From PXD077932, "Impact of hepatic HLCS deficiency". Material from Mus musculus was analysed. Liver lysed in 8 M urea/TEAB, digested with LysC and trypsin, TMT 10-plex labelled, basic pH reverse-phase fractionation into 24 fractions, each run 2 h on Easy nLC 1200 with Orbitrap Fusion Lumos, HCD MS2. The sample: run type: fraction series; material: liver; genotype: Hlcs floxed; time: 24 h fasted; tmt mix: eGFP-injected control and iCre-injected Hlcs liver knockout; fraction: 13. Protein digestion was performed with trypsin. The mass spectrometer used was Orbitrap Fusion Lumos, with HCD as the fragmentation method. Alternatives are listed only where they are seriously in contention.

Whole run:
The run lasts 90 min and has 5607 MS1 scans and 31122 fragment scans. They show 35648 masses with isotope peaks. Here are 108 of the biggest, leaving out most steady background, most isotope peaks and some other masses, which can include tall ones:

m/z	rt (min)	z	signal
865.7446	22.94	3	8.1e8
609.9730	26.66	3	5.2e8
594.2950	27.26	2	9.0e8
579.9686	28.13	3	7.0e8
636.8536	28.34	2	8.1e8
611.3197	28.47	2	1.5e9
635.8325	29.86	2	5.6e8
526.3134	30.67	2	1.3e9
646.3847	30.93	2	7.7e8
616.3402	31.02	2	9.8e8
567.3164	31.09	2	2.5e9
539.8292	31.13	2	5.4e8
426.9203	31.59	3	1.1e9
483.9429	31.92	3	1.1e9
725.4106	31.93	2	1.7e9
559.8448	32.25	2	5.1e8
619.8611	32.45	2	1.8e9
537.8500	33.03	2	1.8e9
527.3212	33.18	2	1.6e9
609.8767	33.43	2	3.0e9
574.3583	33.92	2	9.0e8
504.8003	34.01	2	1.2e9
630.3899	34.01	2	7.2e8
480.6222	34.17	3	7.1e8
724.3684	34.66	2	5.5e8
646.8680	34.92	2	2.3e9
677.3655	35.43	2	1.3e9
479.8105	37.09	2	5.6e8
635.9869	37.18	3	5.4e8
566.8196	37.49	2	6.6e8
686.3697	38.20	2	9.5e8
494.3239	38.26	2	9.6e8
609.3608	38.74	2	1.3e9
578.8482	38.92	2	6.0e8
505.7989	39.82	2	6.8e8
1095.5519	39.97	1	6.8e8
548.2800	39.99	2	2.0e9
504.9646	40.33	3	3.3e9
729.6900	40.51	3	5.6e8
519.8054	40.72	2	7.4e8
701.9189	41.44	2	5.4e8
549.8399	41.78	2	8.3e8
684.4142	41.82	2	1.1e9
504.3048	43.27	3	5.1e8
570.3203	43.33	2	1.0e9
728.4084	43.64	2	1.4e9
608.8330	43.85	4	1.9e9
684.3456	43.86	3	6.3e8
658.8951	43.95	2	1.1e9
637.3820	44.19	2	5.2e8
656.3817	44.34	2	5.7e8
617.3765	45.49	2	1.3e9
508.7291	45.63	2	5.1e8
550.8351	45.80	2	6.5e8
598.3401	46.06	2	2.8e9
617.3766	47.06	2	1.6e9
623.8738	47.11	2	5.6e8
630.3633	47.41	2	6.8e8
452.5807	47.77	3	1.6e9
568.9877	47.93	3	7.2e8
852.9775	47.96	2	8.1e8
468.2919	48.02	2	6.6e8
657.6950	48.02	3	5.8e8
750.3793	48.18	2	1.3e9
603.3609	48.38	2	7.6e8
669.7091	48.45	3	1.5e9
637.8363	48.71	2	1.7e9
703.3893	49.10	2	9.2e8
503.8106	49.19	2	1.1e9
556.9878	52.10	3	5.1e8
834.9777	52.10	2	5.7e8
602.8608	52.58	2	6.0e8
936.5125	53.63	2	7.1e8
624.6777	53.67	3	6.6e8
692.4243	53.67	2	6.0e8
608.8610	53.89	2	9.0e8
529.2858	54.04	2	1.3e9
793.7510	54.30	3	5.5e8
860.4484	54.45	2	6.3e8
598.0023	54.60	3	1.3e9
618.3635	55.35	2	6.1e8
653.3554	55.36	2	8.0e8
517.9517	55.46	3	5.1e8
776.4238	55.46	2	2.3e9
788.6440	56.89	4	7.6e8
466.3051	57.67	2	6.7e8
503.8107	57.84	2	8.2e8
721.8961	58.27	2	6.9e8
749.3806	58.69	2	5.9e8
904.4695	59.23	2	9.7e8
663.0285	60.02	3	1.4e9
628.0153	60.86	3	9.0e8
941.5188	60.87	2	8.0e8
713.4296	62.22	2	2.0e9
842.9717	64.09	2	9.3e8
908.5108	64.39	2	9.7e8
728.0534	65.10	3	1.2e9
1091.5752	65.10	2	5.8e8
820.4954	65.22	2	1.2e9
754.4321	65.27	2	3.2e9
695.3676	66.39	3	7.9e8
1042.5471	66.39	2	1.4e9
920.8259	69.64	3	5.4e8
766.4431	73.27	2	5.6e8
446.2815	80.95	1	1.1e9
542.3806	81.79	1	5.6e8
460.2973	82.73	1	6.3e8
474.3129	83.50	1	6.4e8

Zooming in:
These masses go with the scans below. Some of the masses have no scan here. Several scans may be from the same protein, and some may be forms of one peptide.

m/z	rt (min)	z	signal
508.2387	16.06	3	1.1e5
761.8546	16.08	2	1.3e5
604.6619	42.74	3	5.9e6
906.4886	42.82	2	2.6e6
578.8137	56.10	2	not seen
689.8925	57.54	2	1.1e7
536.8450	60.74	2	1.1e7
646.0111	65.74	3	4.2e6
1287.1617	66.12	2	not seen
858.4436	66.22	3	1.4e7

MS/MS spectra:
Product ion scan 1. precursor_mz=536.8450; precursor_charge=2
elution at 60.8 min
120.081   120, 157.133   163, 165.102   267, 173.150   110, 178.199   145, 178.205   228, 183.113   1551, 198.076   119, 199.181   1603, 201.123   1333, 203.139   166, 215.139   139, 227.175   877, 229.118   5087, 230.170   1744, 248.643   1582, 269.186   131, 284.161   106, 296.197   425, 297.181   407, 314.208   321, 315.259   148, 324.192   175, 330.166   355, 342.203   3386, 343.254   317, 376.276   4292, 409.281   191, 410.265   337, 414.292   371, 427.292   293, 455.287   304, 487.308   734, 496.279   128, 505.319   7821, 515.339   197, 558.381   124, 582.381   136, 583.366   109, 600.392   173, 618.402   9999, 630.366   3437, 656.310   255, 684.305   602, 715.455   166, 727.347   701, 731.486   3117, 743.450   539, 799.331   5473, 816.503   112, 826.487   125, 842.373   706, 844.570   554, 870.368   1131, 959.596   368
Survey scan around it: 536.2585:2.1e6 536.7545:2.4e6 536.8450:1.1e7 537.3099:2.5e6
Fragment ions: 376.28 is y1, 505.32 is y2, 618.40 is y3, 731.49 is y4, 844.57 is y5, 959.60 is y6, 229.12 is b2, 342.20 is b3, 455.29 is b4, 487.31 is y2-H2O, 600.39 is y3-H2O, 324.19 is b3-H2O, 201.12 is a2, 314.21 is a3, 427.29 is a4, 199.18 is internal LL-CO, 227.18 is internal LL, 230.17 is tag ion
Best match: LDLLLEK[+229.1629]
P(correct): 65%
Competing matches: IDILIEK[+229.1629] 35%
The sequence fits with Ile and with Leu.
Source protein: CDK5 regulatory subunit-associated protein 3 (Cdk5rap3, Q99LM2) (or a close relative)

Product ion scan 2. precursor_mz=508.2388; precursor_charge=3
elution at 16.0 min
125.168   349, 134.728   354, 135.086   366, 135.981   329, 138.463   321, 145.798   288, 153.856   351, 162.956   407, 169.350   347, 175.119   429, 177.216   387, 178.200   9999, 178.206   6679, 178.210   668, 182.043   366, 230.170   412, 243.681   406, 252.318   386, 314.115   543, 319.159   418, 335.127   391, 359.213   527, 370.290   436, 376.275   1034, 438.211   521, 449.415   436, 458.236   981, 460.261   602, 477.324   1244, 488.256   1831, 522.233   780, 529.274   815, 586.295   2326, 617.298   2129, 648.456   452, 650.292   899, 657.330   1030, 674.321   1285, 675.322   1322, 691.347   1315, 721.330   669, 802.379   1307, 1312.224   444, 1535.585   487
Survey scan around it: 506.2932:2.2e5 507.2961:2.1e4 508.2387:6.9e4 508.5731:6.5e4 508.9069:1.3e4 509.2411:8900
Fragment ions: 175.12 is y1, 522.23 is y4, 650.29 is y6, 721.33 is y7, 359.21 is b1, 488.26 is b2, 617.30 is b3, 674.32 is b4, 802.38 is b5, 458.24 is y4-CH4SO, 529.27 is y5-CH4SO, 586.30 is y6-CH4SO, 657.33 is y7-CH4SO, 460.26 is a2, 230.17 is tag ion
Best match: [+229.1629]-EEEGQAGAAEM[+15.9949]R
P(correct): 99%
Source protein: CDK5 regulatory subunit-associated protein 3 (Cdk5rap3, Q99LM2)

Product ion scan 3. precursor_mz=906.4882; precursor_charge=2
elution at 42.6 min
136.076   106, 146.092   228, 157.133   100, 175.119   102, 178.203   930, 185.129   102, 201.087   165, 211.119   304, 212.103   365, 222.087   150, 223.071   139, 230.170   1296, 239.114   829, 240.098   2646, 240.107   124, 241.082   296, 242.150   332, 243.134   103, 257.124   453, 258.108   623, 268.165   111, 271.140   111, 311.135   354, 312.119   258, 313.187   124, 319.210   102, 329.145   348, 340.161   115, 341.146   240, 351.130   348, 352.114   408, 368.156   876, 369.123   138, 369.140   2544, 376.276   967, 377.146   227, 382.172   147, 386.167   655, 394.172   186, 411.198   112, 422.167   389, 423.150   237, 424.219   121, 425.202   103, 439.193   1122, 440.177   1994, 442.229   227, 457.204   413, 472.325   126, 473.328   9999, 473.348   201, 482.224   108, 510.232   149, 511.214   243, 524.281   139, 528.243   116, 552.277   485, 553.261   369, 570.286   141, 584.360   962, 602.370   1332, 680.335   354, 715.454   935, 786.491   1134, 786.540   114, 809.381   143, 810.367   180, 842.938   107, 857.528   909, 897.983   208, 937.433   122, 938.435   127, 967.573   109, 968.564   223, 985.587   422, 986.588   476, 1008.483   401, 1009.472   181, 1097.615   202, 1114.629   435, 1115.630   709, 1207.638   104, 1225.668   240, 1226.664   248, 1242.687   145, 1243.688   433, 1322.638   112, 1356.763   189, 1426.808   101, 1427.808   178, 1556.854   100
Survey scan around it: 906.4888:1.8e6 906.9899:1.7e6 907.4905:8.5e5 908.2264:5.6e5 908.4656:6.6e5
Fragment ions: 376.28 is y1, 473.33 is y2, 602.37 is y3, 715.45 is y4, 786.49 is y5, 857.53 is y6, 985.59 is y7, 1114.63 is y8, 1242.69 is y9, 1426.81 is y11, 257.12 is b2, 386.17 is b3, 457.20 is b4, 570.29 is b5, 584.36 is y3-H2O, 967.57 is y7-H2O, 968.56 is y7-NH3, 1225.67 is y9-NH3, 239.11 is b2-H2O, 240.10 is b2-NH3, 368.16 is b3-H2O, 369.14 is b3-NH3, 439.19 is b4-H2O, 440.18 is b4-NH3, 552.28 is b5-H2O, 553.26 is b5-NH3, 680.34 is b6-H2O, 809.38 is b7-H2O, 810.37 is b7-NH3, 937.43 is b8-H2O, 897.98 is precursor-NH3 2+, 157.13 is internal AL-CO, 185.13 is internal AL, 201.09 is internal EA, 242.15 is internal LQ, 243.13 is internal LE, 258.11 is internal QE, 271.14 is internal QAA, 311.14 is internal QEA-H2O, 313.19 is internal ALQ, 329.15 is internal QEA, 442.23 is internal QEAL, 230.17 is tag ion, 938.44 is b8-H2O isotope, 986.59 is y7 isotope, 1226.66 is y9-NH3 isotope
Best match: QQEALQEQAALEPK[+229.1629]
P(correct): 99%
Source protein: CDK5 regulatory subunit-associated protein 3 (Cdk5rap3, Q99LM2)

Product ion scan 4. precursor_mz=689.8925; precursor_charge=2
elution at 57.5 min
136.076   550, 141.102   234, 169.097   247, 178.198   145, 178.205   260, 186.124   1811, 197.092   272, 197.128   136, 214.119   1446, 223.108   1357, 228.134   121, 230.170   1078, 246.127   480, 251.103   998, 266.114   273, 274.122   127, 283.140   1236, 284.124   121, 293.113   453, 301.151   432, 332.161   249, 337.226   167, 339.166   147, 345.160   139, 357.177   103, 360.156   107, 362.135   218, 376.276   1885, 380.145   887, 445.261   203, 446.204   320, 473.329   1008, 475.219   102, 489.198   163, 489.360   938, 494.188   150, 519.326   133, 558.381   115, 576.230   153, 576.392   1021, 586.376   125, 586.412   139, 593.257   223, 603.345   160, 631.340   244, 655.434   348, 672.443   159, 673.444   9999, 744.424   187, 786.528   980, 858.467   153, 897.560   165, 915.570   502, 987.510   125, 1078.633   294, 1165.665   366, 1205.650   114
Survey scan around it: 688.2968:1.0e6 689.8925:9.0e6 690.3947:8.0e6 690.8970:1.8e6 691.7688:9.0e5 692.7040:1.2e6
Fragment ions: 376.28 is y1, 489.36 is y2, 576.39 is y3, 673.44 is y4, 786.53 is y5, 915.57 is y6, 1078.63 is y7, 1165.67 is y8, 214.12 is b2, 301.15 is b3, 593.26 is b5, 558.38 is y3-H2O, 655.43 is y4-H2O, 897.56 is y6-H2O, 197.09 is b2-NH3, 283.14 is b3-H2O, 284.12 is b3-NH3, 446.20 is b4-H2O, 576.23 is b5-NH3, 186.12 is a2, 223.11 is internal SY-CO, 251.10 is internal SY, 293.11 is internal YE, 362.14 is internal SYE-H2O, 380.15 is internal SYE, 136.08 is imm(Y), 230.17 is tag ion
Best match: NVSYEIPSLK[+229.1629]
P(correct): 99%
Source protein: CDK5 regulatory subunit-associated protein 3 (Cdk5rap3, Q99LM2)

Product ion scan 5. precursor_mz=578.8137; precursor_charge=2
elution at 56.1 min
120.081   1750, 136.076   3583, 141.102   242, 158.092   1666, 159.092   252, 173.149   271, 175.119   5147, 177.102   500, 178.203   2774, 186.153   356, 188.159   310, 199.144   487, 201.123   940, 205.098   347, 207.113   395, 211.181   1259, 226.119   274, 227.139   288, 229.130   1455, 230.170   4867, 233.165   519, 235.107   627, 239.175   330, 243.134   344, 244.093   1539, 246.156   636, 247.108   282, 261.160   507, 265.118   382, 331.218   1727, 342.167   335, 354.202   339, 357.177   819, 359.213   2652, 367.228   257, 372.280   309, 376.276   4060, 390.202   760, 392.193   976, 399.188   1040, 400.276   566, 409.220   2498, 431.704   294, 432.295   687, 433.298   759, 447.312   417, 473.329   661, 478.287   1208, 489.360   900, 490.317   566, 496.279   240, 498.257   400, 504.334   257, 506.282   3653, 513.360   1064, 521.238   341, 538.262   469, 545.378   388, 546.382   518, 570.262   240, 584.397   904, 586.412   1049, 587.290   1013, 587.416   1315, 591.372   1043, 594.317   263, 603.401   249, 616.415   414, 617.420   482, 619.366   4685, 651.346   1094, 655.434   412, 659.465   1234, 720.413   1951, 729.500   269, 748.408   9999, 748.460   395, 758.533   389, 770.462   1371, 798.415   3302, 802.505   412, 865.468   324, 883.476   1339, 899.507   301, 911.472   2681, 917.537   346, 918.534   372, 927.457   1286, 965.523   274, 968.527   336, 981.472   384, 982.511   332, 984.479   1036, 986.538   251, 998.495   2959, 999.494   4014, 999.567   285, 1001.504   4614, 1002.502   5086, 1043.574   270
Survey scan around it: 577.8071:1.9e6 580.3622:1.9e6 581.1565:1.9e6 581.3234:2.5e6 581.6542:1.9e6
Fragment ions: 175.12 is y1, 246.16 is y2, 409.22 is y3, 538.26 is y4, 651.35 is y5, 798.42 is y6, 359.21 is b1, 506.28 is b2, 619.37 is b3, 748.41 is b4, 911.47 is b5, 982.51 is b6, 158.09 is y1-NH3, 229.13 is y2-NH3, 392.19 is y3-NH3, 521.24 is y4-NH3, 331.22 is a1, 478.29 is a2, 591.37 is a3, 720.41 is a4, 883.48 is a5, 207.11 is internal YA-CO, 233.17 is internal FL-CO, 235.11 is internal YA, 243.13 is internal LE, 261.16 is internal FL, 390.20 is internal FLE, 120.08 is imm(F), 136.08 is imm(Y), 230.17 is tag ion
Best match: [+229.1629]-EFLEYAR
P(correct): 99%
Source protein: Large ribosomal subunit protein mL45 (Mrpl45, Q9D0Q7)

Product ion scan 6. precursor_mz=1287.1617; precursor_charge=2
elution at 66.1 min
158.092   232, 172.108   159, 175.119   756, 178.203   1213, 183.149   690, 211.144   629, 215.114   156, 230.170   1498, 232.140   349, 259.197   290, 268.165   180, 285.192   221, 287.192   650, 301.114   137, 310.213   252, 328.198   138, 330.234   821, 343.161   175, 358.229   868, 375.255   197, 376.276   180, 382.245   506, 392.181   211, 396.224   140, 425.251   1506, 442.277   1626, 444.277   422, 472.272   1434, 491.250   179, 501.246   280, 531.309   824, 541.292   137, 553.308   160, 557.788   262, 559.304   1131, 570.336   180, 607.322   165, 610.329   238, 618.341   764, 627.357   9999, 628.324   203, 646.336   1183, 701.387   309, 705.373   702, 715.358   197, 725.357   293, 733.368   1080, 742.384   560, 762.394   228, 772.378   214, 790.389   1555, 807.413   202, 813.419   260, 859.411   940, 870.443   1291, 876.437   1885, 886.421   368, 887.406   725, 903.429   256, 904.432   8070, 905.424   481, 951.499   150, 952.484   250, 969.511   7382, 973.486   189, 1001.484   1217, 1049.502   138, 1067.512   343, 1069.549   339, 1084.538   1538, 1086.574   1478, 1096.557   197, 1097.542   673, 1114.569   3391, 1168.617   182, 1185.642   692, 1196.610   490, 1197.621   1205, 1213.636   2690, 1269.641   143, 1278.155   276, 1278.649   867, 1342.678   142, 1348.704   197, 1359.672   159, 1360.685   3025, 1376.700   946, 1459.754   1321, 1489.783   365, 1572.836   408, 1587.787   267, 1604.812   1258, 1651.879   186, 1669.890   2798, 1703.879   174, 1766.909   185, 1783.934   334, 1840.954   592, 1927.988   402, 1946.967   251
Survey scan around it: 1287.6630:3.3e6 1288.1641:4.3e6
Fragment ions: 175.12 is y1, 232.14 is y2, 442.28 is y4, 570.34 is y5, 627.36 is y6, 742.38 is y7, 813.42 is y8, 870.44 is y9, 969.51 is y10, 1084.54 is y11, 1197.62 is y12, 1360.69 is y13, 1459.75 is y14, 1572.84 is y15, 1669.89 is y16, 1783.93 is y17, 1840.95 is y18, 1927.99 is y19, 287.19 is b1, 358.23 is b2, 472.27 is b3, 559.30 is b4, 646.34 is b5, 733.37 is b6, 790.39 is b7, 904.43 is b8, 1001.48 is b9, 1114.57 is b10, 1213.64 is b11, 1376.70 is b12, 1489.78 is b13, 1604.81 is b14, 1703.88 is b15, 1946.97 is b18, 158.09 is y1-NH3, 215.11 is y2-NH3, 328.20 is y3-NH3, 425.25 is y4-NH3, 553.31 is y5-NH3, 610.33 is y6-NH3, 725.36 is y7-NH3, 951.50 is y10-H2O, 952.48 is y10-NH3, 1067.51 is y11-NH3, 1342.68 is y13-H2O, 1651.88 is y16-H2O, 1766.91 is y17-NH3, 541.29 is b4-H2O, 628.32 is b5-H2O, 715.36 is b6-H2O, 772.38 is b7-H2O, 886.42 is b8-H2O, 887.41 is b8-NH3, 1096.56 is b10-H2O, 1097.54 is b10-NH3, 1196.61 is b11-NH3, 1359.67 is b12-NH3, 1587.79 is b14-NH3, 259.20 is a1, 330.23 is a2, 444.28 is a3, 531.31 is a4, 618.34 is a5, 705.37 is a6, 762.39 is a7, 876.44 is a8, 973.49 is a9, 1086.57 is a10, 1185.64 is a11, 1348.70 is a12, 1278.16 is precursor-H2O 2+, 1278.65 is precursor-NH3 2+, 183.15 is internal PL-CO, 211.14 is internal PL, 268.17 is internal PLG, 301.11 is internal DGQ, 310.21 is internal PLV, 343.16 is internal DVGA, 392.18 is internal YLD, 396.22 is internal GQPL, 491.25 is internal VYLD, 701.39 is internal PLVYLD, 230.17 is tag ion
Best match: [+229.1629]-GANSSSGNPLVYLDVGADGQPLGR
P(correct): 99%
Source protein: Peptidyl-prolyl cis-trans isomerase F, mitochondrial (Ppif, Q99KR7)

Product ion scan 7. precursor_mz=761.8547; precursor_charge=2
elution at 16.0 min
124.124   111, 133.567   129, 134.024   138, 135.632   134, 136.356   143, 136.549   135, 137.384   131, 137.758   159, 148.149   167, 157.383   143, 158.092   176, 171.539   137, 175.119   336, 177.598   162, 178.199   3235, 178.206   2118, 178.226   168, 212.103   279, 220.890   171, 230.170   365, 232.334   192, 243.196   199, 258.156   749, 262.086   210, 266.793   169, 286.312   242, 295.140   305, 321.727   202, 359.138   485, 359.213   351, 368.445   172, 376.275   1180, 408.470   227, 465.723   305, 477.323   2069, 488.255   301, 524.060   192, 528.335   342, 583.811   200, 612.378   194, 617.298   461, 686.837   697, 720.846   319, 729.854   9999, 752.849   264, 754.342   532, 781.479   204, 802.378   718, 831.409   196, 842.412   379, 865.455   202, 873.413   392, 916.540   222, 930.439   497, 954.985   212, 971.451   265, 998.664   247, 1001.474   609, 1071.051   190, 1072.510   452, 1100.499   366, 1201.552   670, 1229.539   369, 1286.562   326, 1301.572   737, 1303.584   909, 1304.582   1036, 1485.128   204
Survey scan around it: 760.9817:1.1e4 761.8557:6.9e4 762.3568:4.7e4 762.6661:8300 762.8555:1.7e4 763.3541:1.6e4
The same neutral mass as scan 2, in a different charge state and at about the same time. Recurring here: that scan's b1, b2, b3, b5 and y1.
Fragment ions: 175.12 is y1, 359.21 is b1, 488.26 is b2, 617.30 is b3, 802.38 is b5, 873.41 is b6, 930.44 is b7, 1001.47 is b8, 1072.51 is b9, 1201.55 is b10, 158.09 is y1-NH3, 258.16 is y2-CH4SO, 842.41 is y9-CH4SO, 971.45 is y10-CH4SO, 1100.50 is y11-CH4SO, 729.85 is precursor-CH4SO 2+, 752.85 is precursor-H2O 2+, 230.17 is tag ion
Best match: [+229.1629]-EEEGQAGAAEM[+15.9949]R
P(correct): 90%
Source protein: CDK5 regulatory subunit-associated protein 3 (Cdk5rap3, Q99LM2)

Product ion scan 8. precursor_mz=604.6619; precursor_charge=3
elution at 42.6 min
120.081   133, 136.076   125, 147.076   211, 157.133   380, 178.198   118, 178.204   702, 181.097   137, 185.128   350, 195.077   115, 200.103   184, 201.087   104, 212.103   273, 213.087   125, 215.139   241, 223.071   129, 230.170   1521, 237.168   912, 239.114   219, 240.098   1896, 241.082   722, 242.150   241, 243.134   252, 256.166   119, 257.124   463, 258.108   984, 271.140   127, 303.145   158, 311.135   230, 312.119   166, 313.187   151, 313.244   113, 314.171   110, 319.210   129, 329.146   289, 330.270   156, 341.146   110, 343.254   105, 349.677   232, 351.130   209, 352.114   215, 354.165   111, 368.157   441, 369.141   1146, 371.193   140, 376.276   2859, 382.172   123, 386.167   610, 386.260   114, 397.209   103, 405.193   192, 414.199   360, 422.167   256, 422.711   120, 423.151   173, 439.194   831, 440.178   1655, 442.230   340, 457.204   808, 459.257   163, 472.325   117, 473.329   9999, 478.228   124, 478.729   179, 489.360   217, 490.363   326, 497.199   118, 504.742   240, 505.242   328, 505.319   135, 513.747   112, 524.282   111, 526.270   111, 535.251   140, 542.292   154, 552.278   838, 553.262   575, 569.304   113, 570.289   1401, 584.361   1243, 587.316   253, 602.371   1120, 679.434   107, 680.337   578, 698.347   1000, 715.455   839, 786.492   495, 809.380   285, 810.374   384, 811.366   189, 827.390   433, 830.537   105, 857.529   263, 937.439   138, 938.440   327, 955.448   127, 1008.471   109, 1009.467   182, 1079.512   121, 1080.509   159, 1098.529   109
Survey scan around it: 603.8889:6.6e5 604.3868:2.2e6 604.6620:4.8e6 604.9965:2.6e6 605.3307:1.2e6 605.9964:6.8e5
The same neutral mass as scan 3, at another charge and at about the same time. Recurring here: that scan's b4, b5, y1, y2, y3, y4, y5 and y6.
Fragment ions: 376.28 is y1, 473.33 is y2, 237.17 is y2 2+, 602.37 is y3, 715.46 is y4, 786.49 is y5, 857.53 is y6, 257.12 is b2, 386.17 is b3, 457.20 is b4, 570.29 is b5, 698.35 is b6, 827.39 is b7, 955.45 is b8, 584.36 is y3-H2O, 239.11 is b2-H2O, 240.10 is b2-NH3, 368.16 is b3-H2O, 369.14 is b3-NH3, 439.19 is b4-H2O, 440.18 is b4-NH3, 552.28 is b5-H2O, 553.26 is b5-NH3, 680.34 is b6-H2O, 809.38 is b7-H2O, 937.44 is b8-H2O, 1008.47 is b9-H2O, 1009.47 is b9-NH3, 1079.51 is b10-H2O, 542.29 is a5, 157.13 is internal AL-CO, 185.13 is internal AL, 200.10 is internal QA, 201.09 is internal EA, 215.14 is internal LE-CO, 242.15 is internal LQ, 243.13 is internal LE, 256.17 is internal AAL, 258.11 is internal QE, 271.14 is internal QAA, 311.14 is internal QEA-H2O, 313.19 is internal ALQ, 314.17 is internal EAL, 329.15 is internal QEA, 371.19 is internal LQE, 442.23 is internal QEAL, 230.17 is tag ion, 1080.51 is b10-H2O isotope
Best match: QQEALQEQAALEPK[+229.1629]
P(correct): 99%
Source protein: CDK5 regulatory subunit-associated protein 3 (Cdk5rap3, Q99LM2)

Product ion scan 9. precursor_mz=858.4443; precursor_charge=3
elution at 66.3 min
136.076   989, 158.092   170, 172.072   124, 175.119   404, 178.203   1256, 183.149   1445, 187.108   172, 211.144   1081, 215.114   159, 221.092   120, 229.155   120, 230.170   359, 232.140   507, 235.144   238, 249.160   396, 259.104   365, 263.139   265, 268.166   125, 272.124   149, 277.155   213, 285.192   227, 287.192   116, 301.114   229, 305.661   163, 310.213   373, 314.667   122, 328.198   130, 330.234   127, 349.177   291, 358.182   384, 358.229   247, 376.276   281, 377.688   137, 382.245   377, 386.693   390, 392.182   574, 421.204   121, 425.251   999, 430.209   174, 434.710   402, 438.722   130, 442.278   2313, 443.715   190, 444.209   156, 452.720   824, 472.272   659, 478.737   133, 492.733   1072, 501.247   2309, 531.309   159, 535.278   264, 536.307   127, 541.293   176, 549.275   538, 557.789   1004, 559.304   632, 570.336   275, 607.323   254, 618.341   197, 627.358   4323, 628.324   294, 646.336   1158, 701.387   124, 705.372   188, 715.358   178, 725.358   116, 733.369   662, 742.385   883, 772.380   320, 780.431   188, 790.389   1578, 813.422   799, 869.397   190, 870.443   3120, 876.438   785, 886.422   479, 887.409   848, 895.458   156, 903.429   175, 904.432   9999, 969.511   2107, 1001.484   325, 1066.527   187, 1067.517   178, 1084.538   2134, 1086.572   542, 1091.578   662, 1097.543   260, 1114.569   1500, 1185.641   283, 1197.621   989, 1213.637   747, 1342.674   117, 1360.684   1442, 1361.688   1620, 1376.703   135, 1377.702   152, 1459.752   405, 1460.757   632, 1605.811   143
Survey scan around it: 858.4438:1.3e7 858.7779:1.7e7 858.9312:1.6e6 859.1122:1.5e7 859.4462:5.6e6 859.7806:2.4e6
Same neutral mass as scan 6, in a different charge state and at about the same time. The peaks in common include scan 6's y7, y8, y9, y10, y11, y12, y13 and y14.
Fragment ions: 175.12 is y1, 232.14 is y2, 442.28 is y4, 570.34 is y5, 627.36 is y6, 742.39 is y7, 813.42 is y8, 870.44 is y9, 969.51 is y10, 1084.54 is y11, 1197.62 is y12, 1360.68 is y13, 1459.75 is y14, 287.19 is b1, 358.23 is b2, 472.27 is b3, 559.30 is b4, 646.34 is b5, 733.37 is b6, 790.39 is b7, 904.43 is b8, 1001.48 is b9, 1114.57 is b10, 1213.64 is b11, 1376.70 is b12, 158.09 is y1-NH3, 215.11 is y2-NH3, 328.20 is y3-NH3, 425.25 is y4-NH3, 277.16 is y5-NH3 2+, 725.36 is y7-NH3, 1066.53 is y11-H2O, 1067.52 is y11-NH3, 1342.67 is y13-H2O, 541.29 is b4-H2O, 628.32 is b5-H2O, 715.36 is b6-H2O, 772.38 is b7-H2O, 886.42 is b8-H2O, 887.41 is b8-NH3, 1097.54 is b10-NH3, 330.23 is a2, 531.31 is a4, 618.34 is a5, 705.37 is a6, 876.44 is a8, 1086.57 is a10, 1185.64 is a11, 172.07 is internal GN, 183.15 is internal PL-CO, 211.14 is internal PL, 235.14 is internal VY-CO, 259.10 is internal SGN, 263.14 is internal VY, 268.17 is internal PLG, 272.12 is internal DVG, 301.11 is internal DGQ, 310.21 is internal PLV, 392.18 is internal YLD, 701.39 is internal PLVYLD, 136.08 is imm(Y), 230.17 is tag ion, 1361.69 is y13 isotope, 1377.70 is b12 isotope, 1460.76 is y14 isotope
Best match: [+229.1629]-GANSSSGNPLVYLDVGADGQPLGR
P(correct): 99%
Source protein: Peptidyl-prolyl cis-trans isomerase F, mitochondrial (Ppif, Q99KR7)

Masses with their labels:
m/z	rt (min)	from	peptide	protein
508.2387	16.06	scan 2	[+229.1629]-EEEGQAGAAEM[+15.9949]R	Cdk5rap3
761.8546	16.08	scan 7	[+229.1629]-EEEGQAGAAEM[+15.9949]R	Cdk5rap3
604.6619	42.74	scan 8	QQEALQEQAALEPK[+229.1629]	Cdk5rap3
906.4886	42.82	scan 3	QQEALQEQAALEPK[+229.1629]	Cdk5rap3
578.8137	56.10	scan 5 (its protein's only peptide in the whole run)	[+229.1629]-EFLEYAR	Mrpl45 (rests on one peptide)
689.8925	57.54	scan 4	NVSYEIPSLK[+229.1629]	Cdk5rap3
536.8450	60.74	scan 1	LDLLLEK[+229.1629] (I or L uncertain)	Cdk5rap3 (or a close relative)
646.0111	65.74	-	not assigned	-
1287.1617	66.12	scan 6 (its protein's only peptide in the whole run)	[+229.1629]-GANSSSGNPLVYLDVGADGQPLGR	Ppif (rests on one peptide)
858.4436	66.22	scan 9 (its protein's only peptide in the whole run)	[+229.1629]-GANSSSGNPLVYLDVGADGQPLGR	Ppif (rests on one peptide)

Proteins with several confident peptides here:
- Scans 1, 2, 3, 4, 7 and 8: 4 peptides of CDK5 regulatory subunit-associated protein 3 (Cdk5rap3, Q99LM2). These scans cover residues 121-130, 147-158 and 455-475 of its 503 residues. 1 of the peptides could also come from a close relative.